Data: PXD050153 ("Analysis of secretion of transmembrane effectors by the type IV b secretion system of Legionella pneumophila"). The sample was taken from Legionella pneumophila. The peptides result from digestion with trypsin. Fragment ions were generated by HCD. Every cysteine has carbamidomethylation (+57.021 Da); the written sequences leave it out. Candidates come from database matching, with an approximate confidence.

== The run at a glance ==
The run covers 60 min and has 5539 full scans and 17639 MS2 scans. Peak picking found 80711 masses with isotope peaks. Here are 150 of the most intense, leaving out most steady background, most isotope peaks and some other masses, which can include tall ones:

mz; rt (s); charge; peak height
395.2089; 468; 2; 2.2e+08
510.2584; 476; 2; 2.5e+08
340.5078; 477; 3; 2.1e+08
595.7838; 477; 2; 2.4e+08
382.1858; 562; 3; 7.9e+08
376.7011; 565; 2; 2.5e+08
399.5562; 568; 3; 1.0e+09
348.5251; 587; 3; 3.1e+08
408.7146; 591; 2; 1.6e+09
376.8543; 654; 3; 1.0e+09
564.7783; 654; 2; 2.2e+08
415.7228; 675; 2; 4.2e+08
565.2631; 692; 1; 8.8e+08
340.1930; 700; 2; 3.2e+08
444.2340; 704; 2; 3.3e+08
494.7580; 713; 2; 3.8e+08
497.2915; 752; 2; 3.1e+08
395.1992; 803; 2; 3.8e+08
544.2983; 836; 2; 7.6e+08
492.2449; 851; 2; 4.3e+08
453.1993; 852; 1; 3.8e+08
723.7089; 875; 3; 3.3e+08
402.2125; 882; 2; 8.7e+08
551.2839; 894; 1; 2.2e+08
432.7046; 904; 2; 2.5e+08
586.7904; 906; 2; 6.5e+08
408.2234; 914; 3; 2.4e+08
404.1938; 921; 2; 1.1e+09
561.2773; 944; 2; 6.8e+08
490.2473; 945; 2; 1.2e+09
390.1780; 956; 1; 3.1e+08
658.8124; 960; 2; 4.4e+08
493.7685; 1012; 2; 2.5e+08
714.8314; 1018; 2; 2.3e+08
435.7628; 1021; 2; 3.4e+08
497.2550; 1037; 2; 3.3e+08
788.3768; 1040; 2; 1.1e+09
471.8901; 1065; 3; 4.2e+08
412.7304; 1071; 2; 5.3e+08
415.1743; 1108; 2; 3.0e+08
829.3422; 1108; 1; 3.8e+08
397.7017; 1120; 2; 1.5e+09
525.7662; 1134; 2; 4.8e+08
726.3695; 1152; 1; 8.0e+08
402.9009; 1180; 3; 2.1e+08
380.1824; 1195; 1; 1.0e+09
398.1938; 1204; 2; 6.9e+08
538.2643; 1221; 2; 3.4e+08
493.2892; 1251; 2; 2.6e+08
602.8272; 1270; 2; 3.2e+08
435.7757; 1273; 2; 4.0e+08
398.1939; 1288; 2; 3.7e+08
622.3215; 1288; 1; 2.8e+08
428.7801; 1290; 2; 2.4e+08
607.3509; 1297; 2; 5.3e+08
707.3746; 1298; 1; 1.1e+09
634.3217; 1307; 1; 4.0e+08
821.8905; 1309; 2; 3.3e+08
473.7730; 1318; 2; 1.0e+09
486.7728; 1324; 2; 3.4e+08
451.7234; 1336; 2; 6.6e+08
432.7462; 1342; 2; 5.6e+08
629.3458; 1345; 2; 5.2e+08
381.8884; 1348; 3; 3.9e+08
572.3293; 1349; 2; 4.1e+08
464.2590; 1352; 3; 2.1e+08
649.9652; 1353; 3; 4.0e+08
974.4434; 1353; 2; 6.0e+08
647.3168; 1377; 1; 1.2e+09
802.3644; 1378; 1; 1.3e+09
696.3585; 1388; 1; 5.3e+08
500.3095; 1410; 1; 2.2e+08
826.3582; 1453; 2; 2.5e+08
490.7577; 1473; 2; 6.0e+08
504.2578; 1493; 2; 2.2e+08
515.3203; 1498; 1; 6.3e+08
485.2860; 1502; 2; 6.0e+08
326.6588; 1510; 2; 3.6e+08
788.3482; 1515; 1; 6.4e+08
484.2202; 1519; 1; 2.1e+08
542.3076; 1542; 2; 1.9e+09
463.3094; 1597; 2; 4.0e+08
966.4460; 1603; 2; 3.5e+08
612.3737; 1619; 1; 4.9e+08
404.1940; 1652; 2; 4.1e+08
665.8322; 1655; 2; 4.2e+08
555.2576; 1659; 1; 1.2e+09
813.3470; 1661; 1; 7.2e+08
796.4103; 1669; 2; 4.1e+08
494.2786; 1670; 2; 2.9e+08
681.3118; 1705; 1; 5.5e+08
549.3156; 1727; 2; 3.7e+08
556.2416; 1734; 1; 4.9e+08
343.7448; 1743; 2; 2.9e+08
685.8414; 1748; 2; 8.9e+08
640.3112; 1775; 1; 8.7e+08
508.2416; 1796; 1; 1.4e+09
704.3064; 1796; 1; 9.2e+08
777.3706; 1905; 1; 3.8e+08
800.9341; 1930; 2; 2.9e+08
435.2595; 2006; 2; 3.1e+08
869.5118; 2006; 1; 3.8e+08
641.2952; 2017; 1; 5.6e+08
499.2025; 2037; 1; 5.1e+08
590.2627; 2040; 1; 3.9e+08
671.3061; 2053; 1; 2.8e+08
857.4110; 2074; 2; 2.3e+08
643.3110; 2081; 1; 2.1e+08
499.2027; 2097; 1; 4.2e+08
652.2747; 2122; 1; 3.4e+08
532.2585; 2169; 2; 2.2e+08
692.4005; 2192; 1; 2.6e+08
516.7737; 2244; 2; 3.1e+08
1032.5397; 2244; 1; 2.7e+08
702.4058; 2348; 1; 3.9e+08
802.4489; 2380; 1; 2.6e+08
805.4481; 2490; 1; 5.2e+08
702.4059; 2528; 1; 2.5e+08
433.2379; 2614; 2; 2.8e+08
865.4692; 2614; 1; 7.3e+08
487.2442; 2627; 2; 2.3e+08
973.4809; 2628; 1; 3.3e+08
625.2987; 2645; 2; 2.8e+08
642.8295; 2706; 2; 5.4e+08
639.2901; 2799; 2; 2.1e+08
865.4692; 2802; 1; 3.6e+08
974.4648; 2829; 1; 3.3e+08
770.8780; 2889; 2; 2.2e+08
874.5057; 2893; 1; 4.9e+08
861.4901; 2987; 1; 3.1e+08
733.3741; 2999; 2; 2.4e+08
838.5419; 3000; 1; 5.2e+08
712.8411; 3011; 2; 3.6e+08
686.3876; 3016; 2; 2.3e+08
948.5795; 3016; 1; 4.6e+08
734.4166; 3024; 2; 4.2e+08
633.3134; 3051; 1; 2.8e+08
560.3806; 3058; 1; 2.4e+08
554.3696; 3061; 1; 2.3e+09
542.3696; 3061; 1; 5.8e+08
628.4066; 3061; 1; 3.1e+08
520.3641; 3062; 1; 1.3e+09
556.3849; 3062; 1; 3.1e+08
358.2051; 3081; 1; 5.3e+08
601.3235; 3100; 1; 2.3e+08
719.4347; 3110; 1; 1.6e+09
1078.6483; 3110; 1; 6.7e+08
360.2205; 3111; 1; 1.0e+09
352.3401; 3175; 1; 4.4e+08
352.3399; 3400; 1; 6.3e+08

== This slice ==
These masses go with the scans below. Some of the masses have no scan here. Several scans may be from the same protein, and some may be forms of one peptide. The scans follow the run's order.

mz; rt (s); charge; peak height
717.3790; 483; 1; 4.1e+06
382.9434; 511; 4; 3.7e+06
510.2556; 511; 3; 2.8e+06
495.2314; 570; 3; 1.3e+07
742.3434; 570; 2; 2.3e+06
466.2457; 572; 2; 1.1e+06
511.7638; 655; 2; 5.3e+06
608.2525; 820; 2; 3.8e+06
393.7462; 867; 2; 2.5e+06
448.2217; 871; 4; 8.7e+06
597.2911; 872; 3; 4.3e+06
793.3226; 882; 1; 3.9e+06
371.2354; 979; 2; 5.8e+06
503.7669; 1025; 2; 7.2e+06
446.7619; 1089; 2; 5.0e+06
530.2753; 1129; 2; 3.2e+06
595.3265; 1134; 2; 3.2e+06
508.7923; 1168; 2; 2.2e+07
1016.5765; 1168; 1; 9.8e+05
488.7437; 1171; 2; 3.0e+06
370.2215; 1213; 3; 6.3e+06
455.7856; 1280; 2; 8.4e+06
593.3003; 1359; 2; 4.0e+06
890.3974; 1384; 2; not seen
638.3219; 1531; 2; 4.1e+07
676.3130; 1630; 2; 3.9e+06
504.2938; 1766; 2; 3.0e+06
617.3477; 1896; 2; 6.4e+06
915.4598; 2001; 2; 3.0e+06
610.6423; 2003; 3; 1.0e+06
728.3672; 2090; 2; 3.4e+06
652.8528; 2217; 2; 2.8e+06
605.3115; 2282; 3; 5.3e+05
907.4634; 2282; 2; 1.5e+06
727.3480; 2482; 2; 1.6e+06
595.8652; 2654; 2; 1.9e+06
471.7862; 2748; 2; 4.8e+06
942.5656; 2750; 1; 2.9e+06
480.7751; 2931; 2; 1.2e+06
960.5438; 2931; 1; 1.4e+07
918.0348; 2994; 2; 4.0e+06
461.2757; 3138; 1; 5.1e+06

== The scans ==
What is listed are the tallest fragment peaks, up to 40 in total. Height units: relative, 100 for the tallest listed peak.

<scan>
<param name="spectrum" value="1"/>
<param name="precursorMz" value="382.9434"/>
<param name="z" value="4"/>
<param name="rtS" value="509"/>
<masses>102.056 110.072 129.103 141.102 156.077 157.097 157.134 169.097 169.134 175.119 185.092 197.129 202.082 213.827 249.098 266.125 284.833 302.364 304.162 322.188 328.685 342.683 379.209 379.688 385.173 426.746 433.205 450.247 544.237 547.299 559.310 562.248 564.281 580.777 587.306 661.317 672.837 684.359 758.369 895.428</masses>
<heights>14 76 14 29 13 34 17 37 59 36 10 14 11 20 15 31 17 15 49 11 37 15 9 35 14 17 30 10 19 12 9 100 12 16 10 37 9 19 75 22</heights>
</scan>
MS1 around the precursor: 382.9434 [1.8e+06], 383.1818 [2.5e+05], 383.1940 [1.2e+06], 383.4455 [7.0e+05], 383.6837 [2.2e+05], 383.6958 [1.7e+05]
Best hit: SPAIHQHPVEEER [99%]
From: Lysosomal dipeptide transporter MFSD1 (JBJ86_01990, A0AAN5SZP9)
Fragment assignments:
| m/z | ion |
|---|---|
| 562.25 | y4+ |
| 110.07 | H immonium |
| 758.37 | y6+ |
| 169.13 | internal PV-CO |
| 304.16 | y2+ |
| 169.10 | internal PA |
| 661.32 | y5+ |
| 175.12 | y1+ |
| 379.69 | y6++ |
| 157.10 | a2+ |
| 266.13 | internal HQ |
| 433.21 | y3+ |
| 141.10 | internal PA-CO |
| 895.43 | y7+ |
| 544.24 | y4-H2O+ |
| 684.36 | internal PAIHQH |
| 580.78 | y9++ |
| 197.13 | internal PV |
| 102.06 | E immonium |
| 547.30 | internal PAIHQ |
| 322.19 | internal AIH |
| 450.25 | internal AIHQ |
| 185.09 | b2+ |
| 379.21 | internal IHQ |
| 672.84 | y11++ |

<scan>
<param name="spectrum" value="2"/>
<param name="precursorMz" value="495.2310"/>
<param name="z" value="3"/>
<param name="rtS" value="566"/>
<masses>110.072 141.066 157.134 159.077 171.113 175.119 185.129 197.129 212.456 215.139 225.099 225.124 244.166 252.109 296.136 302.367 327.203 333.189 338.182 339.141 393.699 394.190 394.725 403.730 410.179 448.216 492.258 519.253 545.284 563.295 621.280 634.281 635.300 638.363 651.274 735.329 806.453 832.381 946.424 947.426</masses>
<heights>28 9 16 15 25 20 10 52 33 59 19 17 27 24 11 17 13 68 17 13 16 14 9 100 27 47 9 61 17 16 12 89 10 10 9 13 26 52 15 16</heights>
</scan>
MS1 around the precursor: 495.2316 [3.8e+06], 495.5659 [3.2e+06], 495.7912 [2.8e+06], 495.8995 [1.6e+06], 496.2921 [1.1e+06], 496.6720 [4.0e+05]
Best hit: ELASHNPTDADSAR [99%]
From: Alpha-2-macroglobulin (JBJ86_02540, A0AAN5T038)
Fragment assignments:
| m/z | ion |
|---|---|
| 634.28 | y6+ |
| 333.19 | y3+ |
| 519.25 | y5+ |
| 215.14 | a2+ |
| 832.38 | y8+ |
| 448.22 | y4+ |
| 110.07 | H immonium |
| 410.18 | internal ASHN |
| 252.11 | internal HN |
| 175.12 | y1+ |
| 225.10 | internal SH |
| 225.12 | b2-H2O+ |
| 157.13 | internal LA-CO |
| 947.43 | b9-H2O+ |
| 946.42 | y9+ |
| 159.08 | internal AS |
| 339.14 | internal SHN |
| 735.33 | y7+ |
| 621.28 | y12++ |
| 296.14 | internal ASH |
| 185.13 | internal LA |
| 141.07 | internal AS-H2O |

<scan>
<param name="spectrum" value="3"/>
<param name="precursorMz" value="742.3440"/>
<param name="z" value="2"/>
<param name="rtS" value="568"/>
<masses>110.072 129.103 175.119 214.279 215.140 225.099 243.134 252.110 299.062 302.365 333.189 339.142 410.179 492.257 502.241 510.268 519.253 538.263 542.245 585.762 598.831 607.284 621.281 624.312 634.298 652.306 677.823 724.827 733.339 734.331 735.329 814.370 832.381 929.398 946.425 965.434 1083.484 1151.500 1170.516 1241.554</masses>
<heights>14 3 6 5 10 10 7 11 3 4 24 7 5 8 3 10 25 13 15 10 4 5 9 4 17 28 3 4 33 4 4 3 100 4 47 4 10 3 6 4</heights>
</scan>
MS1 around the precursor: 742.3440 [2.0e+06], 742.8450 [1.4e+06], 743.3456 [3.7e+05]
The same neutral mass as scan 2, at another charge and at about the same time. Shared peaks include scan 2's y1+, y3+, y5+, y7+, y8+, y9+ and y12++.
Best hit: ELASHNPTDADSAR [99%]
From: Alpha-2-macroglobulin (JBJ86_02540, A0AAN5T038)
Fragment assignments:
| m/z | ion |
|---|---|
| 832.38 | y8+ |
| 946.43 | y9+ |
| 733.34 | parent-H2O++ |
| 652.31 | b6+ |
| 519.25 | y5+ |
| 333.19 | y3+ |
| 634.30 | b6-H2O+ |
| 542.25 | y10++ |
| 110.07 | H immonium |
| 538.26 | b5+ |
| 252.11 | internal HN |
| 225.10 | internal SH |
| 215.14 | a2+ |
| 1083.48 | y10+ |
| 585.76 | y11++ |
| 510.27 | a5+ |
| 621.28 | y12++ |
| 243.13 | b2+ |
| 339.14 | internal SHN |
| 175.12 | y1+ |
| 1170.52 | y11+ |
| 410.18 | internal ASHN |
| 735.33 | y7+ |
| 965.43 | b9+ |
| 624.31 | a6+ |
| 1241.55 | y12+ |
| 929.40 | y9-NH3+ |
| 677.82 | y13++ |
| 814.37 | y8-H2O+ |
| 1151.50 | b11+ |

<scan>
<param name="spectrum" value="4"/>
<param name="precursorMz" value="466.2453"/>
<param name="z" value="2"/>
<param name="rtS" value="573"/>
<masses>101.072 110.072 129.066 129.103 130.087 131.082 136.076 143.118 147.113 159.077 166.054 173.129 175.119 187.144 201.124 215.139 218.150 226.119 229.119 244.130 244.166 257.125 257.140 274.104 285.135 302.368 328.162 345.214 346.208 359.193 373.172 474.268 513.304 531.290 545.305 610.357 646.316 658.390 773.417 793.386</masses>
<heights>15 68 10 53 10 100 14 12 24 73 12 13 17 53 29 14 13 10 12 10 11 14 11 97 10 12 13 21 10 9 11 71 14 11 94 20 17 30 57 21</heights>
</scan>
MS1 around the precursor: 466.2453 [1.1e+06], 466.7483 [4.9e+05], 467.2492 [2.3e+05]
Best hit: SADLAGAQAK [99%]
From: HlyD family secretion protein (JBJ86_08795, A0AAN5PJT6)
Fragment assignments:
| m/z | ion |
|---|---|
| 131.08 | a2+ |
| 274.10 | b3+ |
| 545.31 | y6+ |
| 159.08 | b2+ |
| 474.27 | y5+ |
| 773.42 | y8+ |
| 129.10 | y1-H2O+ |
| 658.39 | y7+ |
| 201.12 | y2-NH3+ |
| 147.11 | y1+ |
| 101.07 | Q immonium |
| 257.13 | internal GAQ |
| 218.15 | y2+ |
| 328.16 | internal AGAQ |
| 229.12 | internal DL |
| 129.07 | internal AG |
| 130.09 | y1-NH3+ |
| 346.21 | y3+ |

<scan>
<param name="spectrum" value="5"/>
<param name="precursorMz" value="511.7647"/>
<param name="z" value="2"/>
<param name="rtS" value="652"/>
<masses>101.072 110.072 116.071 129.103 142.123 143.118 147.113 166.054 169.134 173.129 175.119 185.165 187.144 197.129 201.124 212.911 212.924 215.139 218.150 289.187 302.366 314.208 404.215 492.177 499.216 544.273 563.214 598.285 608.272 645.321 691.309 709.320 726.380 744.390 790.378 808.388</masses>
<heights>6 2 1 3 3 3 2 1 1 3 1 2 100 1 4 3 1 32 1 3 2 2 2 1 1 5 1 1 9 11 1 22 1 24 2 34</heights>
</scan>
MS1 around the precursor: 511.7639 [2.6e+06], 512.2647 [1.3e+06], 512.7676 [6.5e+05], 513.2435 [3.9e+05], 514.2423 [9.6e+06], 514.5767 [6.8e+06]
Best hit: TIVTGM[Oxidation]DAAK [99%]
From: ATP-grasp domain-containing protein (JBJ86_11905, A0AAN5PKL7)
Fragment assignments:
| m/z | ion |
|---|---|
| 187.14 | a2+ |
| 808.39 | y8+ |
| 215.14 | b2+ |
| 744.39 | y8-CH4SO+ |
| 709.32 | y7+ |
| 645.32 | y7-CH4SO+ |
| 608.27 | y6+ |
| 544.27 | y6-CH4SO+ |
| 201.12 | y2-NH3+ |
| 289.19 | y3+ |
| 129.10 | y1-H2O+ |
| 314.21 | b3+ |
| 404.22 | y4+ |
| 147.11 | y1+ |
| 790.38 | y8-H2O+ |
| 218.15 | y2+ |
| 197.13 | b2-H2O+ |
| 691.31 | y7-H2O+ |

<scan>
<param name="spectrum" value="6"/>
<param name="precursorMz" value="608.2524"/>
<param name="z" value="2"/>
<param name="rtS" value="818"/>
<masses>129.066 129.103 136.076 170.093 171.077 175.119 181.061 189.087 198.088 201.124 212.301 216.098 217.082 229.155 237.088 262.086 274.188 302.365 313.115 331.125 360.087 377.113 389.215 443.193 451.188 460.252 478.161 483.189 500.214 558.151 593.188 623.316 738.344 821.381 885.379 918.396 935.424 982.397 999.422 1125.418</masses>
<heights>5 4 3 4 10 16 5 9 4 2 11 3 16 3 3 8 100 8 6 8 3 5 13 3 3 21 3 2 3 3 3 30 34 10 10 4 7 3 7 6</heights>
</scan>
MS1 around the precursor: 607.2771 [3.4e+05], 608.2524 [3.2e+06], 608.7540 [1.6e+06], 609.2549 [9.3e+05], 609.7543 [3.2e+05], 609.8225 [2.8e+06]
Best hit: TDNM[Oxidation]DYADVR [99%]
From: Alpha-2-macroglobulin (JBJ86_02540, A0AAN5T038)
Fragment assignments:
| m/z | ion |
|---|---|
| 274.19 | y2+ |
| 738.34 | y6+ |
| 623.32 | y5+ |
| 460.25 | y4+ |
| 175.12 | y1+ |
| 217.08 | b2+ |
| 389.22 | y3+ |
| 885.38 | y7+ |
| 821.38 | y7-CH4SO+ |
| 189.09 | a2+ |
| 262.09 | internal NM[Oxidation] |
| 331.13 | b3+ |
| 935.42 | y8-CH4SO+ |
| 999.42 | y8+ |
| 313.12 | b3-H2O+ |
| 377.11 | internal DNM[Oxidation] |
| 478.16 | b4+ |
| 500.21 | y8++ |
| 136.08 | Y immonium |
| 443.19 | y7++ |
| 593.19 | b5+ |
| 982.40 | y8-NH3+ |

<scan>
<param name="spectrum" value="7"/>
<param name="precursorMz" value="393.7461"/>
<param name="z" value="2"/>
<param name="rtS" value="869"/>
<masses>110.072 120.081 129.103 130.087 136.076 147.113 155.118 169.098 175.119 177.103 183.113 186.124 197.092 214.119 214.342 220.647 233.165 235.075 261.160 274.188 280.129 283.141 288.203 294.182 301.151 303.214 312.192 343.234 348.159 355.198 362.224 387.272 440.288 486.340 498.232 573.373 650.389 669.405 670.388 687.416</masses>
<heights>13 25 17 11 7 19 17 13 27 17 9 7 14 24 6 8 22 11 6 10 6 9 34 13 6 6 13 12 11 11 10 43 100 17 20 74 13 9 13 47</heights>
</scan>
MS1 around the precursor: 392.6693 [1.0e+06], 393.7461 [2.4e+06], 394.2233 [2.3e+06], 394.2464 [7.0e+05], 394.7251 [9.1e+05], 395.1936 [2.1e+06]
Best hit: VNSVIVR [99%]
From: ABC transporter substrate-binding protein (JBJ86_11130, A0AAN5PKB6)
Fragment assignments:
| m/z | ion |
|---|---|
| 573.37 | y5+ |
| 687.42 | y6+ |
| 387.27 | y3+ |
| 175.12 | y1+ |
| 214.12 | b2+ |
| 486.34 | y4+ |
| 197.09 | b2-NH3+ |
| 670.39 | y6-NH3+ |
| 274.19 | y2+ |
| 669.41 | y6-H2O+ |
| 283.14 | b3-H2O+ |
| 186.12 | a2+ |
| 301.15 | b3+ |

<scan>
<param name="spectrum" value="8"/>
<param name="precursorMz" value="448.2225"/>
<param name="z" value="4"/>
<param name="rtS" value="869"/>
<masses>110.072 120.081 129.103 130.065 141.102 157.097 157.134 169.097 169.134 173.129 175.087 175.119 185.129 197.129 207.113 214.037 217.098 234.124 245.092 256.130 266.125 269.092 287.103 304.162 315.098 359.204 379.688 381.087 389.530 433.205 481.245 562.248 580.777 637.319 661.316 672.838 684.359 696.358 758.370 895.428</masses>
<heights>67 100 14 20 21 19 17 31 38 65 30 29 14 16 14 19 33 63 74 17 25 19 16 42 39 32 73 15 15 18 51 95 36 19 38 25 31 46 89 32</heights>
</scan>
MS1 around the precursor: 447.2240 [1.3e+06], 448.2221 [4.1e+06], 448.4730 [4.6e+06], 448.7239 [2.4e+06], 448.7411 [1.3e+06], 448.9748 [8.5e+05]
Compared with scan 1, this peptide measures about 261.12 Da heavier. Recurring here: that scan's y2+, y3+, y4+, y5+, y6+, y6++, y9++ and y11++.
Best hit: NFSPAIHQHPVEEER [99%]
From: Lysosomal dipeptide transporter MFSD1 (JBJ86_01990, A0AAN5SZP9)
Fragment assignments:
| m/z | ion |
|---|---|
| 120.08 | F immonium |
| 562.25 | y4+ |
| 758.37 | y6+ |
| 245.09 | b2-NH3+ |
| 379.69 | y6++ |
| 110.07 | H immonium |
| 234.12 | a2+ |
| 481.25 | y12+++ |
| 304.16 | y2+ |
| 169.13 | internal PV-CO |
| 661.32 | y5+ |
| 580.78 | y9++ |
| 169.10 | internal PA |
| 684.36 | internal PAIHQH |
| 175.12 | y1+ |
| 672.84 | y11++ |
| 266.13 | internal HQ |
| 141.10 | internal PA-CO |
| 637.32 | y10++ |
| 433.21 | y3+ |
| 157.13 | internal AI-CO |
| 256.13 | internal SPA |
| 197.13 | internal PV |
| 185.13 | internal AI |

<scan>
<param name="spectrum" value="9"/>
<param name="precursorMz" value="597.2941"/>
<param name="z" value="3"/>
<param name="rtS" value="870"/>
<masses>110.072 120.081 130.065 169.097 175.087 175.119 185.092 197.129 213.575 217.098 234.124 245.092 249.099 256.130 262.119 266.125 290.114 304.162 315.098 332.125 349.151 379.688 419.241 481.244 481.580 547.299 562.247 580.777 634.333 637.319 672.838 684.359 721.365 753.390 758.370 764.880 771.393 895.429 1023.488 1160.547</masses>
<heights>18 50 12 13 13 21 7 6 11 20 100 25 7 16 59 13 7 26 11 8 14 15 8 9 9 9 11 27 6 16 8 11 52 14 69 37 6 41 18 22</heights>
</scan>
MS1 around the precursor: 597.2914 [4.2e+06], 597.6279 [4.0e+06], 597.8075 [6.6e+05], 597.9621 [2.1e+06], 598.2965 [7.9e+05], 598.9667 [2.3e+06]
The same neutral mass as scan 8, in a different charge state and at about the same time. The peaks in common include that scan's y2+, y4+, y6+, y6++, y9++, y10++, y11++ and y12+++.
Best hit: NFSPAIHQHPVEEER [99%]
From: Lysosomal dipeptide transporter MFSD1 (JBJ86_01990, A0AAN5SZP9)
Fragment assignments:
| m/z | ion |
|---|---|
| 234.12 | a2+ |
| 758.37 | y6+ |
| 262.12 | b2+ |
| 721.37 | y12++ |
| 120.08 | F immonium |
| 764.88 | y13++ |
| 580.78 | y9++ |
| 304.16 | y2+ |
| 245.09 | b2-NH3+ |
| 1160.55 | y9+ |
| 175.12 | y1+ |
| 1023.49 | y8+ |
| 110.07 | H immonium |
| 637.32 | y10++ |
| 256.13 | internal SPA |
| 379.69 | y6++ |
| 349.15 | b3+ |
| 169.10 | internal PA |
| 266.13 | internal HQ |
| 562.25 | y4+ |
| 684.36 | internal PAIHQH |
| 547.30 | internal PAIHQ |
| 481.58 | y12+++ iso1 |
| 481.24 | y12+++ |
| 672.84 | y11++ |
| 419.24 | internal PAIH |
| 332.13 | b3-NH3+ |
| 185.09 | internal SP |
| 197.13 | internal PV |

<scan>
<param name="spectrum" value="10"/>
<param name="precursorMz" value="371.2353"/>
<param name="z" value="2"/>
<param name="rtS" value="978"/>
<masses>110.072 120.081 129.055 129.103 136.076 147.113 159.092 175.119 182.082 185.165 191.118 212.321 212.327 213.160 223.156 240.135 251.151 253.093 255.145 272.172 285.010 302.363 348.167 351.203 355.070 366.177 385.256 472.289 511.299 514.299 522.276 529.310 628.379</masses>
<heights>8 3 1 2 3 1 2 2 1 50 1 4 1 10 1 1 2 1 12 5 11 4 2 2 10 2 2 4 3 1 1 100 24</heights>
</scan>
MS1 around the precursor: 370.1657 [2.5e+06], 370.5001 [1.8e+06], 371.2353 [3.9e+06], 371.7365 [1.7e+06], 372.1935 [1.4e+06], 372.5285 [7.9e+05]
Best hit: IVGSLPR [99%]
From: Dot/Icm secretion system protein IcmQ (icmQ, A0A2S6F5U3)
Fragment assignments:
| m/z | ion |
|---|---|
| 529.31 | y5+ |
| 185.17 | a2+ |
| 628.38 | y6+ |
| 255.15 | y2-NH3+ |
| 213.16 | b2+ |
| 272.17 | y2+ |
| 472.29 | y4+ |
| 511.30 | y5-H2O+ |
| 175.12 | y1+ |
| 385.26 | y3+ |

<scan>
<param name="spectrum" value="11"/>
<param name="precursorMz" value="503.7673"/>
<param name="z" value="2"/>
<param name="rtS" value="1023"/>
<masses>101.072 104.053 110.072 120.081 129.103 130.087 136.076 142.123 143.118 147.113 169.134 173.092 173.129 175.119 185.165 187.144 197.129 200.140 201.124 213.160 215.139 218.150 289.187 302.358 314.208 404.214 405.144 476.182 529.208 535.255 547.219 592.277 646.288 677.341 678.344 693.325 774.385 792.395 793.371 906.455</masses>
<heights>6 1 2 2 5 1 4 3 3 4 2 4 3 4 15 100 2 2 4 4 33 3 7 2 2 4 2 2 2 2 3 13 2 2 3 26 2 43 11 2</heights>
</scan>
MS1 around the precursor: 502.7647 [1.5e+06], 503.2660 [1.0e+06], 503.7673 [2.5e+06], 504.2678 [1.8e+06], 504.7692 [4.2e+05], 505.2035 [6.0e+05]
Compared with scan 5, this peptide measures about 15.99 Da lighter. The peaks in common include that scan's b2+, b3+, y1+, y2+, y3+ and y4+. Moved by the same mass: that scan's y6+ to 592.28, y7+ to 693.33, y8+ to 792.40.
Best hit: TIVTGMDAAK [99%]
From: ATP-grasp domain-containing protein (JBJ86_11905, A0AAN5PKL7)
Fragment assignments:
| m/z | ion |
|---|---|
| 187.14 | a2+ |
| 792.40 | y8+ |
| 215.14 | b2+ |
| 693.33 | y7+ |
| 185.17 | internal IV-CO |
| 592.28 | y6+ |
| 289.19 | y3+ |
| 129.10 | y1-H2O+ |
| 201.12 | y2-NH3+ |
| 404.21 | y4+ |
| 213.16 | internal IV |
| 147.11 | y1+ |
| 218.15 | y2+ |
| 774.39 | y8-H2O+ |
| 314.21 | b3+ |
| 405.14 | internal TGMD |
| 535.26 | y5+ |
| 200.14 | y2-H2O+ |
| 197.13 | b2-H2O+ |
| 104.05 | M immonium |
| 130.09 | y1-NH3+ |

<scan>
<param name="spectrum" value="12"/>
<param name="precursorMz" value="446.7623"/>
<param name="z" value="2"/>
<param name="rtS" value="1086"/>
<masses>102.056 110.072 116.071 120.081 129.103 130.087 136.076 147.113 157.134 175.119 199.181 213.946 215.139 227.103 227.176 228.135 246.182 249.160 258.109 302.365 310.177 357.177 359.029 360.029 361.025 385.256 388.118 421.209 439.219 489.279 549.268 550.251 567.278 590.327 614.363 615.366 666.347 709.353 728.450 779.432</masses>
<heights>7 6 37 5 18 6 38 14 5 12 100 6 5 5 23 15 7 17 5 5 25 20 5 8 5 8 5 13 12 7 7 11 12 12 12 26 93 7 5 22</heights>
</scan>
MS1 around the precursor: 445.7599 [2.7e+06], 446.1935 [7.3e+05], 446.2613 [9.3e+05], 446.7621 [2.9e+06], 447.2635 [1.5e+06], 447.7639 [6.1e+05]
Best hit: LIVQEYK [99%]
From: ATP-grasp domain-containing protein (JBJ86_11905, A0AAN5PKL7)
Fragment assignments:
| m/z | ion |
|---|---|
| 199.18 | a2+ |
| 666.35 | y5+ |
| 136.08 | Y immonium |
| 310.18 | y2+ |
| 227.18 | b2+ |
| 779.43 | y6+ |
| 357.18 | internal VQE |
| 129.10 | y1-H2O+ |
| 228.14 | internal VQ |
| 147.11 | y1+ |
| 421.21 | y3-H2O+ |
| 439.22 | y3+ |
| 567.28 | y4+ |
| 550.25 | y4-NH3+ |
| 102.06 | E immonium |
| 549.27 | y4-H2O+ |
| 130.09 | y1-NH3+ |
| 258.11 | internal QE |

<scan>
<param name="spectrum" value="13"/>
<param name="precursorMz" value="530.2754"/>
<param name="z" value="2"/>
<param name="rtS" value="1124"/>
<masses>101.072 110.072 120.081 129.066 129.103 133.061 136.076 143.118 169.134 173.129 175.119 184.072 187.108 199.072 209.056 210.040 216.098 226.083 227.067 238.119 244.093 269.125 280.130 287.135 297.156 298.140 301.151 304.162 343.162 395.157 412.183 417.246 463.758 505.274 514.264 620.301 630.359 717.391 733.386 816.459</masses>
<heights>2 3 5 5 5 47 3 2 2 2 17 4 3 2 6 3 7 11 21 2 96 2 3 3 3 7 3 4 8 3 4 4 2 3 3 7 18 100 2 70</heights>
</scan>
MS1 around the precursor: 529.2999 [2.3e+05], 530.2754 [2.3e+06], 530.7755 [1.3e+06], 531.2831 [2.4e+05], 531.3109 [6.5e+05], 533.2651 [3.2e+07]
Best hit: DQVSVNLER [99%]
From: Cell division topological specificity factor (minE, Q5X4I6)
Fragment assignments:
| m/z | ion |
|---|---|
| 717.39 | y6+ |
| 244.09 | b2+ |
| 816.46 | y7+ |
| 227.07 | b2-NH3+ |
| 630.36 | y5+ |
| 175.12 | y1+ |
| 226.08 | b2-H2O+ |
| 343.16 | b3+ |
| 216.10 | a2+ |
| 417.25 | y3+ |
| 304.16 | y2+ |
| 412.18 | b4-H2O+ |
| 514.26 | y4-NH3+ |
| 187.11 | internal VS |
| 287.14 | y2-NH3+ |
| 301.15 | internal SVN |
| 101.07 | Q immonium |
| 463.76 | y8-H2O++ |

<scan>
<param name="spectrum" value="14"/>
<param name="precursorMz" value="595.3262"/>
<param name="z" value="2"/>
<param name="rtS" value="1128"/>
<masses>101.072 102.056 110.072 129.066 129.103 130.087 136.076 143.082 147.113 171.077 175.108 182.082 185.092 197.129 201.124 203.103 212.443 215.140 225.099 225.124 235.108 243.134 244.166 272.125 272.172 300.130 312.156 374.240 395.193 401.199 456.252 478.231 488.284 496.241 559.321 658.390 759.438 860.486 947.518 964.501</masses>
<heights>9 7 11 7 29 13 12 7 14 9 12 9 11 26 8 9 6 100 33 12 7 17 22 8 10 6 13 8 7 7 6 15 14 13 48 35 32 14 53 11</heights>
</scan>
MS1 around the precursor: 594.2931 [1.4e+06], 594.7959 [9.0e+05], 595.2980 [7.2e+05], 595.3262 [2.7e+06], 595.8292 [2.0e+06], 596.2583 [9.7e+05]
Best hit: EISTTVANNIK [99%]
From: Alpha-2-macroglobulin (JBJ86_02540, A0AAN5T038)
Fragment assignments:
| m/z | ion |
|---|---|
| 215.14 | a2+ |
| 947.52 | y9+ |
| 559.32 | y5+ |
| 658.39 | y6+ |
| 759.44 | y7+ |
| 129.10 | y1-H2O+ |
| 243.13 | b2+ |
| 860.49 | y8+ |
| 488.28 | y4+ |
| 147.11 | y1+ |
| 130.09 | y1-NH3+ |
| 312.16 | b3-H2O+ |
| 225.12 | b2-H2O+ |
| 175.11 | internal TT-CO |
| 185.09 | internal TT-H2O |
| 203.10 | internal TT |
| 201.12 | internal IS |
| 374.24 | y3+ |
| 102.06 | a1+ |
| 300.13 | internal ANN |

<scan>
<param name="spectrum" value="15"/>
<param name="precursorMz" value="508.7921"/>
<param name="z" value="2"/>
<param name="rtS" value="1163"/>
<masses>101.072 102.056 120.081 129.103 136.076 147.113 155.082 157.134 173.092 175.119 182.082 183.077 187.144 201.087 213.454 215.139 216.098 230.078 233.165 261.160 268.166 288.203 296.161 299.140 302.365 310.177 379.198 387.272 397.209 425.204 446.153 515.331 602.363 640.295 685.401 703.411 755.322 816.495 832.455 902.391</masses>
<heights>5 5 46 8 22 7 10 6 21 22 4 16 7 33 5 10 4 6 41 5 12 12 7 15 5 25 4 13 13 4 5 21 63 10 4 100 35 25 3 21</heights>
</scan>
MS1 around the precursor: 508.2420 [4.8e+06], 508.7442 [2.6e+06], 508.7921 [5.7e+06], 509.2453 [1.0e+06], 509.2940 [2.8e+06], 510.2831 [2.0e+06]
Best hit: EAITSQVIR [99%]
From: Protein-export protein SecB (secB, Q5ZT57)
Fragment assignments:
| m/z | ion |
|---|---|
| 703.41 | y6+ |
| 602.36 | y5+ |
| 201.09 | b2+ |
| 816.50 | y7+ |
| 175.12 | y1+ |
| 173.09 | a2+ |
| 515.33 | y4+ |
| 183.08 | b2-H2O+ |
| 397.21 | b4-H2O+ |
| 387.27 | y3+ |
| 288.20 | y2+ |
| 215.14 | internal IT |
| 296.16 | b3-H2O+ |
| 187.14 | internal IT-CO |
| 101.07 | Q immonium |
| 102.06 | a1+ |
| 216.10 | internal SQ |
| 685.40 | y6-H2O+ |

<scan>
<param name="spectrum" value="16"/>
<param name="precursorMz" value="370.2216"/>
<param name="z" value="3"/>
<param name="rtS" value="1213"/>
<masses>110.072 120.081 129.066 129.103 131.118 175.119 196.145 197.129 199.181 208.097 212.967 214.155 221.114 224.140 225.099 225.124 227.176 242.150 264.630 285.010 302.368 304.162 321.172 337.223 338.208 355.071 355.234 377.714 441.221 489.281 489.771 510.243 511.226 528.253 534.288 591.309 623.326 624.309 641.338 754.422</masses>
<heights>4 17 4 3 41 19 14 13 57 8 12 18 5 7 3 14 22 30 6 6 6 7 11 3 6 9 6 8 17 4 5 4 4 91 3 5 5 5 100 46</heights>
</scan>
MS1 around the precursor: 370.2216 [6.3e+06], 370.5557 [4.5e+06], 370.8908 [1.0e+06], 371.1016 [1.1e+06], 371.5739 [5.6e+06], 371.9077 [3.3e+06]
Best hit: LQIIISHER [99%]
From: Cell division topological specificity factor (minE, Q5X4I6)
Fragment assignments:
| m/z | ion |
|---|---|
| 641.34 | y5+ |
| 528.25 | y4+ |
| 199.18 | internal II-CO |
| 754.42 | y6+ |
| 242.15 | b2+ |
| 227.18 | internal II |
| 175.12 | y1+ |
| 214.16 | a2+ |
| 441.22 | y3+ |
| 225.12 | b2-NH3+ |
| 321.17 | y5++ |
| 377.71 | y6++ |
| 304.16 | y2+ |
| 224.14 | b2-H2O+ |
| 338.21 | b3-NH3+ |
| 264.63 | y4++ |
| 355.23 | b3+ |
| 489.77 | y8-NH3++ |
| 221.11 | y3++ |
| 624.31 | y5-NH3+ |
| 623.33 | y5-H2O+ |
| 110.07 | H immonium |
| 510.24 | y4-H2O+ |
| 489.28 | y8-H2O++ |
| 511.23 | y4-NH3+ |
| 225.10 | internal SH |
| 337.22 | b3-H2O+ |

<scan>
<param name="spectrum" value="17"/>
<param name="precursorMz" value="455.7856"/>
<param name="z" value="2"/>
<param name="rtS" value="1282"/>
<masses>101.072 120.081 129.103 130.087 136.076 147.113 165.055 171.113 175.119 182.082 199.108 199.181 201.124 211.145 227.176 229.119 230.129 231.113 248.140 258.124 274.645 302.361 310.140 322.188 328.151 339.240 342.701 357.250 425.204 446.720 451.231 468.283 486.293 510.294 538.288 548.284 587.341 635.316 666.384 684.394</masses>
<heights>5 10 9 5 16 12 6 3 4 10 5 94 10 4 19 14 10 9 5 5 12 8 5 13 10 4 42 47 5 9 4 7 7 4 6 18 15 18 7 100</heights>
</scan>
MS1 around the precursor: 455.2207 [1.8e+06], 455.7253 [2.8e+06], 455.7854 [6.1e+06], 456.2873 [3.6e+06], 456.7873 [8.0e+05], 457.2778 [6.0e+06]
Best hit: IIPTEPLK [99%]
From: Alpha-2-macroglobulin (JBJ86_02540, A0AAN5T038)
Fragment assignments:
| m/z | ion |
|---|---|
| 684.39 | y6+ |
| 199.18 | a2+ |
| 357.25 | y3+ |
| 342.70 | y6++ |
| 227.18 | b2+ |
| 587.34 | y5+ |
| 147.11 | y1+ |
| 328.15 | internal PTE |
| 129.10 | y1-H2O+ |
| 486.29 | y4+ |
| 468.28 | y4-H2O+ |
| 666.38 | y6-H2O+ |
| 538.29 | internal PTEPL |
| 310.14 | internal PTE-H2O |
| 199.11 | internal PT |
| 130.09 | y1-NH3+ |
| 425.20 | internal PTEP |
| 211.15 | internal IP |
| 339.24 | y3-H2O+ |
| 171.11 | internal PT-CO |

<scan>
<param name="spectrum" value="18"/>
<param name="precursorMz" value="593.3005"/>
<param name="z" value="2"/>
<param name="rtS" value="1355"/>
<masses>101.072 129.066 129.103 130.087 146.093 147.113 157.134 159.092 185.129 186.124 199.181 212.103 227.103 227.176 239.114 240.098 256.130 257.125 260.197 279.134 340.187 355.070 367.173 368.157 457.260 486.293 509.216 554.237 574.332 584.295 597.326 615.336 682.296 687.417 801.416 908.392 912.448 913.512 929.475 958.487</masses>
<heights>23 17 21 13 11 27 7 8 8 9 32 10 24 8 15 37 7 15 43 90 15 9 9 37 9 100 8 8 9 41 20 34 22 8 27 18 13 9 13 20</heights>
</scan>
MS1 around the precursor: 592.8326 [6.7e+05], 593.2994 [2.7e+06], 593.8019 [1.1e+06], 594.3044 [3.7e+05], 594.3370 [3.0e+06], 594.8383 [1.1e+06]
Best hit: QQQWEPELK [99%]
From: Protein-export protein SecB (secB, Q5ZT57)
Fragment assignments:
| m/z | ion |
|---|---|
| 486.29 | y4+ |
| 260.20 | y2+ |
| 584.30 | parent-H2O++ |
| 368.16 | b3-NH3+ |
| 240.10 | b2-NH3+ |
| 615.34 | y5+ |
| 147.11 | y1+ |
| 801.42 | y6+ |
| 227.10 | internal EP |
| 101.07 | a1+ |
| 682.30 | b5-H2O+ |
| 129.10 | y1-H2O+ |
| 597.33 | y5-H2O+ |
| 908.39 | b7-H2O+ |
| 257.13 | b2+ |
| 239.11 | b2-H2O+ |
| 340.19 | internal PEL |
| 912.45 | y7-NH3+ |
| 929.48 | y7+ |
| 130.09 | y1-NH3+ |
| 367.17 | b3-H2O+ |
| 554.24 | b4-NH3+ |
| 159.09 | W immonium |

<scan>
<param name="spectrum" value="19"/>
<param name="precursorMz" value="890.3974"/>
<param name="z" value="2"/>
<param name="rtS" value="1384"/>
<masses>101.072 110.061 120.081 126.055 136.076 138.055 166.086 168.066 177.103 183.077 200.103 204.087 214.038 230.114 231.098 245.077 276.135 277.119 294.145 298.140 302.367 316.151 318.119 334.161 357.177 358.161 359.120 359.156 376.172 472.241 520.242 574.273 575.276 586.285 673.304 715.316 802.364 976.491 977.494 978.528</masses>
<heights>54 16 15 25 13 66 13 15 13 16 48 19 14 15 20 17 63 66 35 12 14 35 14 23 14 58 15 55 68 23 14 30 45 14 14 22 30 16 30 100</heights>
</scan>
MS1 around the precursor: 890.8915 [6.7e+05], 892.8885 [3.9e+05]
Best hit: TEQLNTNQQNDEAQF [90%]
From: Protein-export protein SecB (secB, Q5ZT57)
Fragment assignments:
| m/z | ion |
|---|---|
| 277.12 | y2-NH3+ |
| 276.14 | y2-H2O+ |
| 359.16 | b3+ |
| 101.07 | Q immonium |
| 294.15 | y2+ |
| 472.24 | b4+ |
| 231.10 | b2+ |
| 120.08 | F immonium |
| 359.12 | internal NDE |
| 586.29 | b5+ |
| 166.09 | y1+ |

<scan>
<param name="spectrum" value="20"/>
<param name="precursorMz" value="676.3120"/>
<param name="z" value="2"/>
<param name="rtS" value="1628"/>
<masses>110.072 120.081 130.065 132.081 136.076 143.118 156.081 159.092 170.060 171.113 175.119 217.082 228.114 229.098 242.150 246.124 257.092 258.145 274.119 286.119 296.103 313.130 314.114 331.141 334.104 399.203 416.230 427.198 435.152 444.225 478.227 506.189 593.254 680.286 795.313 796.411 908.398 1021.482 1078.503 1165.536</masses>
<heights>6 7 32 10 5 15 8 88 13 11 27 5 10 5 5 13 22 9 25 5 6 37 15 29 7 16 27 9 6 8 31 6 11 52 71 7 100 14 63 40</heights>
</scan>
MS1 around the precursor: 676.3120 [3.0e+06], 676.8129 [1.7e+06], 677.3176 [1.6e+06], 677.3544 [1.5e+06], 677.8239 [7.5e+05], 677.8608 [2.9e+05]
Best hit: WSGILDSDSTDR [99%]
From: Alpha-2-macroglobulin (JBJ86_02540, A0AAN5T038)
Fragment assignments:
| m/z | ion |
|---|---|
| 908.40 | y8+ |
| 159.09 | W immonium |
| 795.31 | y7+ |
| 1078.50 | y10+ |
| 680.29 | y6+ |
| 1165.54 | y11+ |
| 313.13 | b3-H2O+ |
| 478.23 | y4+ |
| 331.14 | b3+ |
| 175.12 | y1+ |
| 416.23 | a4+ |
| 274.12 | b2+ |
| 143.12 | internal GI-CO |
| 1021.48 | y9+ |
| 246.12 | a2+ |
| 593.25 | y5+ |
| 171.11 | internal GI |
| 258.15 | internal SGI |
| 444.23 | b4+ |
| 217.08 | internal TD |

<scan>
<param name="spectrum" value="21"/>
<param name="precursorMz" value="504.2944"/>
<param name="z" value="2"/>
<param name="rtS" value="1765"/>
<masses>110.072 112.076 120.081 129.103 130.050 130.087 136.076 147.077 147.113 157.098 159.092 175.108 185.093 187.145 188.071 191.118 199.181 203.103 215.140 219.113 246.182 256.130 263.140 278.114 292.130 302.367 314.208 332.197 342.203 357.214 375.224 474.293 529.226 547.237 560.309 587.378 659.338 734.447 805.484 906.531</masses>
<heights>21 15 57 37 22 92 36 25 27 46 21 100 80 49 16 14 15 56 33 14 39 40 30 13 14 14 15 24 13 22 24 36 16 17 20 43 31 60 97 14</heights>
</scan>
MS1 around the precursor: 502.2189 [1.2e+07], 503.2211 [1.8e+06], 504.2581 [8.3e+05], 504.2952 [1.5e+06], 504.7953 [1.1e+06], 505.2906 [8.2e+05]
Best hit: TTAFLVEVK [99%]
From: Protein-export protein SecB (secB, Q5ZT57)
Fragment assignments:
| m/z | ion |
|---|---|
| 175.11 | a2+ |
| 805.48 | y7+ |
| 130.09 | y1-NH3+ |
| 185.09 | b2-H2O+ |
| 734.45 | y6+ |
| 120.08 | F immonium |
| 203.10 | b2+ |
| 587.38 | y5+ |
| 256.13 | b3-H2O+ |
| 246.18 | y2+ |
| 129.10 | y1-H2O+ |
| 474.29 | y4+ |
| 147.11 | y1+ |
| 375.22 | y3+ |
| 332.20 | internal AFL |
| 357.21 | y3-H2O+ |
| 219.11 | internal AF |
| 191.12 | internal AF-CO |
| 906.53 | y8+ |
| 342.20 | internal LVE |

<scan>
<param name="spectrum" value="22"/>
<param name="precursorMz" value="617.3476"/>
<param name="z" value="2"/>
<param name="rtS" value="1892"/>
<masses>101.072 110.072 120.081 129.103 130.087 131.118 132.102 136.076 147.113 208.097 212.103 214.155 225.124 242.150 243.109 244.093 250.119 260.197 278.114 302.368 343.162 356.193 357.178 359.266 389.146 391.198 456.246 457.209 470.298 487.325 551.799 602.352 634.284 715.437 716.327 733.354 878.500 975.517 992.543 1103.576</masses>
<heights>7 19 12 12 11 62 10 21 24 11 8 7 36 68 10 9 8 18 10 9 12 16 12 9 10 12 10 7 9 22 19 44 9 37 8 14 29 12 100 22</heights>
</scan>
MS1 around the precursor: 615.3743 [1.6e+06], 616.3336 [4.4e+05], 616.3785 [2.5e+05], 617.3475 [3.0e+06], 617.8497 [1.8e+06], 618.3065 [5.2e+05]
Best hit: IQNYIDQVIK [99%]
From: ATP-grasp domain-containing protein (JBJ86_11905, A0AAN5PKL7)
Fragment assignments:
| m/z | ion |
|---|---|
| 992.54 | y8+ |
| 242.15 | b2+ |
| 602.35 | y5+ |
| 715.44 | y6+ |
| 225.12 | b2-NH3+ |
| 878.50 | y7+ |
| 147.11 | y1+ |
| 1103.58 | y9-NH3+ |
| 487.33 | y4+ |
| 136.08 | Y immonium |
| 551.80 | y9-H2O++ |
| 260.20 | y2+ |
| 356.19 | b3+ |
| 975.52 | y8-NH3+ |
| 129.10 | y1-H2O+ |
| 357.18 | internal IDQ |
| 343.16 | internal DQV |
| 391.20 | internal NYI |
| 130.09 | y1-NH3+ |
| 456.25 | internal IDQV |
| 243.11 | internal QN |
| 278.11 | internal NY |
| 359.27 | y3+ |
| 470.30 | y4-NH3+ |
| 244.09 | internal DQ |
| 250.12 | internal NY-CO |
| 214.16 | a2+ |
| 101.07 | Q immonium |

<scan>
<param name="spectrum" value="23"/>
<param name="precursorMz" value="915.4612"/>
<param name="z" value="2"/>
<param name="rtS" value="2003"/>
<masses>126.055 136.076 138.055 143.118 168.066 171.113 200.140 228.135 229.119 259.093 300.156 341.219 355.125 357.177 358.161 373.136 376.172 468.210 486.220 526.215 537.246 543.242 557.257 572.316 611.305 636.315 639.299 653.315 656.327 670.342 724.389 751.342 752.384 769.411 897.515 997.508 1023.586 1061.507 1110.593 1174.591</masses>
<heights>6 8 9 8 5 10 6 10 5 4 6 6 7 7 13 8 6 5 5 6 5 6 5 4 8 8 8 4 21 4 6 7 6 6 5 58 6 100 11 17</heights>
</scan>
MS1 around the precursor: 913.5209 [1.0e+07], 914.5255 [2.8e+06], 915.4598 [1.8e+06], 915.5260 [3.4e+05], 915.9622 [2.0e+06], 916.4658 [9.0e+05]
Best hit: AVEENLLPNVDVAGM[Oxidation]SR [99%]
From: ABC transporter substrate-binding protein (JBJ86_11130, A0AAN5PKB6)
Fragment assignments:
| m/z | ion |
|---|---|
| 1061.51 | y10+ |
| 997.51 | y10-CH4SO+ |
| 656.33 | b6+ |
| 1174.59 | y11+ |
| 358.16 | internal VEE |
| 1110.59 | y11-CH4SO+ |
| 228.14 | internal NL |
| 171.11 | b2+ |
| 373.14 | internal EEN |
| 639.30 | b6-NH3+ |
| 143.12 | a2+ |
| 636.32 | y6+ |
| 357.18 | internal ENL |
| 751.34 | y7+ |
| 355.13 | internal EEN-H2O |
| 526.22 | b5-NH3+ |
| 752.38 | b7-NH3+ |
| 341.22 | internal NLL |
| 300.16 | b3+ |
| 543.24 | b5+ |
| 200.14 | internal NL-CO |
| 769.41 | b7+ |
| 486.22 | internal EENL |
| 537.25 | y5+ |
| 229.12 | internal VE |
| 259.09 | internal EE |
| 572.32 | y6-CH4SO+ |

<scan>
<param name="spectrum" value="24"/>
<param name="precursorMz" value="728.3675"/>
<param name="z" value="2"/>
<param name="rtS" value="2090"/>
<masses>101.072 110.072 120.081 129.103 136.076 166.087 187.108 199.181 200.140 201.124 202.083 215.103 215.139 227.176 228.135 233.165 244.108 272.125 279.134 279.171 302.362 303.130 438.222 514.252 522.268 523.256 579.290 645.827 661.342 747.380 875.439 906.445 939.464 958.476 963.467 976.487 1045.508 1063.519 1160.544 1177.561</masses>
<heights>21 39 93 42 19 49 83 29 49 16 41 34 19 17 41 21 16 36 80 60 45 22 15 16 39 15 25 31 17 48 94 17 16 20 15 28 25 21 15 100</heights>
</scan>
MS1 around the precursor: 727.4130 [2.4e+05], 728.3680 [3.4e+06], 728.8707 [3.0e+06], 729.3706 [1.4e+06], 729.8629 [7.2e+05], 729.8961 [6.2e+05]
Best hit: DVGIHGPAQTSNLF [99%]
From: L,D-transpeptidase (C3928_10870, A0A2S6EWL2)
Fragment assignments:
| m/z | ion |
|---|---|
| 1177.56 | b12+ |
| 875.44 | b9+ |
| 120.08 | F immonium |
| 187.11 | a2+ |
| 279.17 | y2+ |
| 166.09 | y1+ |
| 200.14 | internal NL-CO |
| 747.38 | b8+ |
| 228.14 | internal NL |
| 202.08 | internal SN |
| 110.07 | H immonium |
| 522.27 | b5+ |
| 272.13 | b3+ |
| 215.10 | b2+ |
| 645.83 | b13++ |
| 976.49 | b10+ |
| 1045.51 | b11-H2O+ |
| 579.29 | b6+ |
| 303.13 | internal TSN |
| 1063.52 | b11+ |
| 101.07 | Q immonium |
| 958.48 | b10-H2O+ |
| 438.22 | b9++ |
| 1160.54 | b12-NH3+ |
| 523.26 | b11-H2O++ |

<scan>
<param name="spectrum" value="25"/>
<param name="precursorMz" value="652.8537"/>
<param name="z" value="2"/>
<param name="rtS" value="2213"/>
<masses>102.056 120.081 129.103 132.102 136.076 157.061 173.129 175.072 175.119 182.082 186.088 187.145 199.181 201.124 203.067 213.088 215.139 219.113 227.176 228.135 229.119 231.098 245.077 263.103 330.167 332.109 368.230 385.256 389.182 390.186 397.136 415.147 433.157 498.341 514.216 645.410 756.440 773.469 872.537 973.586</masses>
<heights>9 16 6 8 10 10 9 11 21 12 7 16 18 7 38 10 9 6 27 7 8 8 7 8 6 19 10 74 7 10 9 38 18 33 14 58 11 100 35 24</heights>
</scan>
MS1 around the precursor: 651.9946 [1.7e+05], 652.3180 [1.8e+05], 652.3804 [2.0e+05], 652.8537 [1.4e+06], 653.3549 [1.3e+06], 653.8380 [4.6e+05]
Best hit: SDETVQFLPLR [90%]
From: ABC transporter substrate-binding protein (JBJ86_11130, A0AAN5PKB6)
Fragment assignments:
| m/z | ion |
|---|---|
| 773.47 | y6+ |
| 385.26 | y3+ |
| 645.41 | y5+ |
| 415.15 | b4-H2O+ |
| 203.07 | b2+ |
| 872.54 | y7+ |
| 498.34 | y4+ |
| 973.59 | y8+ |
| 175.12 | y1+ |
| 332.11 | b3+ |
| 433.16 | b4+ |
| 120.08 | F immonium |
| 514.22 | b5-H2O+ |
| 756.44 | y6-NH3+ |
| 175.07 | a2+ |
| 213.09 | internal ET-H2O |
| 368.23 | y3-NH3+ |
| 173.13 | internal TV-CO |
| 102.06 | E immonium |
| 231.10 | internal ET |
| 245.08 | internal DE |
| 228.14 | internal VQ |
| 201.12 | internal TV |
| 330.17 | internal ETV |

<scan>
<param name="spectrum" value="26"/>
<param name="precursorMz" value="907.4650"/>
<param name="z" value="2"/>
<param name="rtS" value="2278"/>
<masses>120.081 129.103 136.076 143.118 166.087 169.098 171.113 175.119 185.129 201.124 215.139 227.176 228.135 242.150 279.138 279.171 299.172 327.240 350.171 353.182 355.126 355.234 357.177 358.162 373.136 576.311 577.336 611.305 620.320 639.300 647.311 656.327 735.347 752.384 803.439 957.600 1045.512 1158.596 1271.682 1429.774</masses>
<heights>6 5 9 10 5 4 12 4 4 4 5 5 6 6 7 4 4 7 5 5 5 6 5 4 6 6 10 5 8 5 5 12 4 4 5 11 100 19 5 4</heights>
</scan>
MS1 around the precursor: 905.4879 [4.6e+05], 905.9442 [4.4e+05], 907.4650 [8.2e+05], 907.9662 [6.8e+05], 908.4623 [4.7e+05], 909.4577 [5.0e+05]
Compared with scan 23, this peptide measures about 15.99 Da lighter. Recurring here: scan 23's b2+ and b6+. Shifted by that mass: scan 23's y6+ to 620.32, y7+ to 735.35, y10+ to 1045.51, y11+ to 1158.60.
Best hit: AVEENLLPNVDVAGMSR [90%]
From: ABC transporter substrate-binding protein (JBJ86_11130, A0AAN5PKB6)
Fragment assignments:
| m/z | ion |
|---|---|
| 1045.51 | y10+ |
| 1158.60 | y11+ |
| 171.11 | b2+ |
| 656.33 | b6+ |
| 143.12 | a2+ |
| 620.32 | y6+ |
| 228.14 | internal NL |
| 373.14 | internal EEN |
| 1271.68 | y12+ |
| 357.18 | internal ENL |
| 639.30 | b6-NH3+ |
| 227.18 | internal LL |
| 355.13 | internal EEN-H2O |
| 358.16 | internal VEE |
| 752.38 | b7-NH3+ |
| 175.12 | y1+ |
| 735.35 | y7+ |

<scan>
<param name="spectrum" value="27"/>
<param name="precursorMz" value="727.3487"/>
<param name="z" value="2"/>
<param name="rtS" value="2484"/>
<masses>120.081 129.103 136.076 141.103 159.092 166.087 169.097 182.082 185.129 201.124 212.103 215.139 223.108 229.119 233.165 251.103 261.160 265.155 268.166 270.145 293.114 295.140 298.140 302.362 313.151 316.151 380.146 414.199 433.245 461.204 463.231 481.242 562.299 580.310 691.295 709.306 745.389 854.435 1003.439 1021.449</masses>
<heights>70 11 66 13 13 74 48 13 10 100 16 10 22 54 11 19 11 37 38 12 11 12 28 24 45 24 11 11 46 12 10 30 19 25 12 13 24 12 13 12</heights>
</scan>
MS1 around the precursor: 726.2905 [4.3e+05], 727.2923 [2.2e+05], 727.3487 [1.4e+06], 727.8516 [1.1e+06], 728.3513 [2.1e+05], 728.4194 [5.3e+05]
Best hit: DLSYETPNTPAVF [99%]
From: Protein-export protein SecB (secB, Q5ZT57)
Fragment assignments:
| m/z | ion |
|---|---|
| 201.12 | a2+ |
| 166.09 | y1+ |
| 120.08 | F immonium |
| 136.08 | Y immonium |
| 229.12 | b2+ |
| 169.10 | internal PA |
| 433.25 | y4+ |
| 313.15 | internal TPN |
| 268.17 | internal PAV |
| 265.16 | y2+ |
| 481.24 | internal PNTPA |
| 298.14 | b3-H2O+ |
| 580.31 | internal PNTPAV |
| 316.15 | b3+ |
| 745.39 | y7+ |
| 223.11 | internal SY-CO |
| 251.10 | internal SY |
| 212.10 | internal PN |
| 709.31 | b6+ |
| 141.10 | internal PA-CO |
| 1003.44 | b9-H2O+ |
| 461.20 | b4-H2O+ |
| 295.14 | internal TPN-H2O |
| 691.30 | b6-H2O+ |
| 1021.45 | b9+ |
| 270.15 | internal TPA |
| 380.15 | internal SYE |
| 293.11 | internal YE |
| 414.20 | internal TPNT |

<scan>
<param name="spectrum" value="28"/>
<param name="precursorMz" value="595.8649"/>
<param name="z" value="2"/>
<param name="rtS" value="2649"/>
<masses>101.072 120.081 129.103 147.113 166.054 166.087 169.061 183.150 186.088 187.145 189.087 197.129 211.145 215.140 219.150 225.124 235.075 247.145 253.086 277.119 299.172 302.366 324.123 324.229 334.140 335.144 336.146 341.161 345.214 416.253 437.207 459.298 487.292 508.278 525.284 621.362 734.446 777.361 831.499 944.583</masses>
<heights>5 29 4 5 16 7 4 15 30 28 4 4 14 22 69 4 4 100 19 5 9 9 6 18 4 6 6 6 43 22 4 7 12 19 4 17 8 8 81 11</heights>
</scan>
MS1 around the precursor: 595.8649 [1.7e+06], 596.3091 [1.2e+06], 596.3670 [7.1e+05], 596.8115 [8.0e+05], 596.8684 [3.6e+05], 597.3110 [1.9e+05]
Best hit: VFIPILYPTK [99%]
From: L,D-transpeptidase (C3928_10870, A0A2S6EWL2)
Fragment assignments:
| m/z | ion |
|---|---|
| 247.15 | b2+ |
| 831.50 | y7+ |
| 219.15 | a2+ |
| 345.21 | y3+ |
| 120.08 | F immonium |
| 416.25 | y7++ |
| 508.28 | y4+ |
| 324.23 | internal IPI |
| 621.36 | y5+ |
| 183.15 | internal IP-CO |
| 211.15 | internal IP |
| 487.29 | internal PILY |
| 944.58 | y8+ |
| 734.45 | y6+ |
| 147.11 | y1+ |
| 129.10 | y1-H2O+ |

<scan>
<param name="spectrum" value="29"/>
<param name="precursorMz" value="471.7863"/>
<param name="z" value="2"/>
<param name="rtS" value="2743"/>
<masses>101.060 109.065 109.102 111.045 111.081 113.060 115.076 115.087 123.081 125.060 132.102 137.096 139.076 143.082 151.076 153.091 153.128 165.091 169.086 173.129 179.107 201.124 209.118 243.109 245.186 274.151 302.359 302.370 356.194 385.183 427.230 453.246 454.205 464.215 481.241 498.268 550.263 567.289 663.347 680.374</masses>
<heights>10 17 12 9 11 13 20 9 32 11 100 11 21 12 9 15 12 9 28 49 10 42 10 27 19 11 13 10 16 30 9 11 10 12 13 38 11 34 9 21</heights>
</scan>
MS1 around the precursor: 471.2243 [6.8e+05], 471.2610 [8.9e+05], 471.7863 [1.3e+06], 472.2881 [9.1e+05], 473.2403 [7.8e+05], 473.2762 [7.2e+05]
Best hit: AANQIISIL [99%]
From: ABC transporter substrate-binding protein (JBJ86_11130, A0AAN5PKB6)
Fragment assignments:
| m/z | ion |
|---|---|
| 132.10 | y1+ |
| 498.27 | b5+ |
| 385.18 | b4+ |
| 680.37 | b7-H2O+ |
| 245.19 | y2+ |
| 356.19 | internal NQI |
| 481.24 | b5-NH3+ |
| 143.08 | b2+ |
| 115.09 | a2+ |
| 427.23 | internal ANQI |

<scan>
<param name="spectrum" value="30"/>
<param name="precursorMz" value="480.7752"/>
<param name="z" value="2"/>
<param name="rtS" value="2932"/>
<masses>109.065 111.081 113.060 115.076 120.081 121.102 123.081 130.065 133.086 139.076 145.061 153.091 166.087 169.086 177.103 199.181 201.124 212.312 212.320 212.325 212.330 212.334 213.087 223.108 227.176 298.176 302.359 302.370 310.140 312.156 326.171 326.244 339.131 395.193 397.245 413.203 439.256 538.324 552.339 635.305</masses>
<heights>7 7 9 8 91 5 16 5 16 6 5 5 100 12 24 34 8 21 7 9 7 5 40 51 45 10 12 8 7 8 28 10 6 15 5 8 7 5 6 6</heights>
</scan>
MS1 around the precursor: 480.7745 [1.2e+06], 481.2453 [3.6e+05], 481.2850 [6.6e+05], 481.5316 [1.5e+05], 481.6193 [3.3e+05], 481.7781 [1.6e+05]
Best hit: IIVPDISGF [99%]
From: YggT family protein (JBJ86_13095, A0AAN5PHR5)
Fragment assignments:
| m/z | ion |
|---|---|
| 166.09 | y1+ |
| 120.08 | F immonium |
| 223.11 | y2+ |
| 227.18 | b2+ |
| 213.09 | internal PD |
| 199.18 | a2+ |
| 326.17 | internal PDI |
| 326.24 | b3+ |
| 312.16 | internal VPD |
| 413.20 | internal PDIS |
| 201.12 | internal IS |
| 310.14 | y3+ |
| 635.31 | y6+ |
| 538.32 | b5+ |
| 145.06 | internal SG |

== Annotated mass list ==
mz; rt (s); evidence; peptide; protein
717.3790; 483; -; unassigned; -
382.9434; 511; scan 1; SPAIHQHPVEEER; Lysosomal dipeptide transporter MFSD1 (A0AAN5SZP9)
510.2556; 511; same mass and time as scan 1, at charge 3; SPAIHQHPVEEER; Lysosomal dipeptide transporter MFSD1 (A0AAN5SZP9)
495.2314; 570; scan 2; ELASHNPTDADSAR; Alpha-2-macroglobulin (A0AAN5T038)
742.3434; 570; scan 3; ELASHNPTDADSAR; Alpha-2-macroglobulin (A0AAN5T038)
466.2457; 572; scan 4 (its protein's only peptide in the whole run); SADLAGAQAK; HlyD family secretion protein (A0AAN5PJT6) (rests on one peptide)
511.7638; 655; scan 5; TIVTGM[Oxidation]DAAK; ATP-grasp domain-containing protein (A0AAN5PKL7)
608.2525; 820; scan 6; TDNM[Oxidation]DYADVR; Alpha-2-macroglobulin (A0AAN5T038)
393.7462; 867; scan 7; VNSVIVR; ABC transporter substrate-binding protein (A0AAN5PKB6)
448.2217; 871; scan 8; NFSPAIHQHPVEEER; Lysosomal dipeptide transporter MFSD1 (A0AAN5SZP9)
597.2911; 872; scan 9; NFSPAIHQHPVEEER; Lysosomal dipeptide transporter MFSD1 (A0AAN5SZP9)
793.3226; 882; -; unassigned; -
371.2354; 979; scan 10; IVGSLPR; icmQ
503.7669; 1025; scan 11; TIVTGMDAAK; ATP-grasp domain-containing protein (A0AAN5PKL7)
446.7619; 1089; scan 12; LIVQEYK; ATP-grasp domain-containing protein (A0AAN5PKL7)
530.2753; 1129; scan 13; DQVSVNLER; minE
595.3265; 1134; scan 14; EISTTVANNIK; Alpha-2-macroglobulin (A0AAN5T038)
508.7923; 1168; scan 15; EAITSQVIR; secB
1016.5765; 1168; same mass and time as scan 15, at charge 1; EAITSQVIR; secB
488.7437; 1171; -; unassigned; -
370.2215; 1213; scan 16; LQIIISHER; minE
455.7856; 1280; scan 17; IIPTEPLK; Alpha-2-macroglobulin (A0AAN5T038)
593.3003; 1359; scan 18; QQQWEPELK; secB
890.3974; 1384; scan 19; TEQLNTNQQNDEAQF; secB
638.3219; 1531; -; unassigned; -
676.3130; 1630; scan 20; WSGILDSDSTDR; Alpha-2-macroglobulin (A0AAN5T038)
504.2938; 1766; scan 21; TTAFLVEVK; secB
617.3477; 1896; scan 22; IQNYIDQVIK; ATP-grasp domain-containing protein (A0AAN5PKL7)
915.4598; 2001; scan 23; AVEENLLPNVDVAGM[Oxidation]SR; ABC transporter substrate-binding protein (A0AAN5PKB6)
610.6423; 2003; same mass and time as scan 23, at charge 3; AVEENLLPNVDVAGM[Oxidation]SR; ABC transporter substrate-binding protein (A0AAN5PKB6)
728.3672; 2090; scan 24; DVGIHGPAQTSNLF; L,D-transpeptidase (A0A2S6EWL2)
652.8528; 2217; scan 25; SDETVQFLPLR; ABC transporter substrate-binding protein (A0AAN5PKB6)
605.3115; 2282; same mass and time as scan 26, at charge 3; AVEENLLPNVDVAGMSR; ABC transporter substrate-binding protein (A0AAN5PKB6)
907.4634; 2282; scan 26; AVEENLLPNVDVAGMSR; ABC transporter substrate-binding protein (A0AAN5PKB6)
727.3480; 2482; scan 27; DLSYETPNTPAVF; secB
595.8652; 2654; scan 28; VFIPILYPTK; L,D-transpeptidase (A0A2S6EWL2)
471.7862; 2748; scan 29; AANQIISIL; ABC transporter substrate-binding protein (A0AAN5PKB6)
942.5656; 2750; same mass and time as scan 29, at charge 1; AANQIISIL; ABC transporter substrate-binding protein (A0AAN5PKB6)
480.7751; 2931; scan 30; IIVPDISGF; YggT family protein (A0AAN5PHR5)
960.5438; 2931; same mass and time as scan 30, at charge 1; IIVPDISGF; YggT family protein (A0AAN5PHR5)
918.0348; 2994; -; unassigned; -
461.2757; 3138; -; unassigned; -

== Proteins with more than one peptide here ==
- Scans 1, 8 and 9: 2 peptides of Lysosomal dipeptide transporter MFSD1 (JBJ86_01990, A0AAN5SZP9). These scans cover residues 204-218 of its 432 residues.
- Scans 2, 3, 6, 14, 17 and 20: 5 peptides of Alpha-2-macroglobulin (JBJ86_02540, A0AAN5T038). These scans cover residues 1265-1276, 1332-1342, 1570-1583, 1783-1790 and 1852-1861 of its 1921 residues.
- Scans 5, 11, 12 and 22: 3 peptides of ATP-grasp domain-containing protein (JBJ86_11905, A0AAN5PKL7). These scans cover residues 59-65, 320-329 and 413-422 of its 476 residues.
- Scans 7, 23, 25, 26 and 29: 4 peptides of ABC transporter substrate-binding protein (JBJ86_11130, A0AAN5PKB6). These scans cover residues 32-40, 57-73, 112-122 and 132-138 of its 202 residues.
- Scans 13 and 16: 2 peptides of Cell division topological specificity factor (minE, Q5X4I6). These scans cover residues 21-29 and 58-66 of its 89 residues.
- Scans 15, 18, 19, 21 and 27: 5 peptides of Protein-export protein SecB (secB, Q5ZT57). These scans cover residues 2-16, 25-46, 76-84 and 117-125 of its 162 residues.
- Scans 24 and 28: 2 peptides of L,D-transpeptidase (C3928_10870, A0A2S6EWL2). These scans cover residues 89-98 and 109-122 of its 162 residues.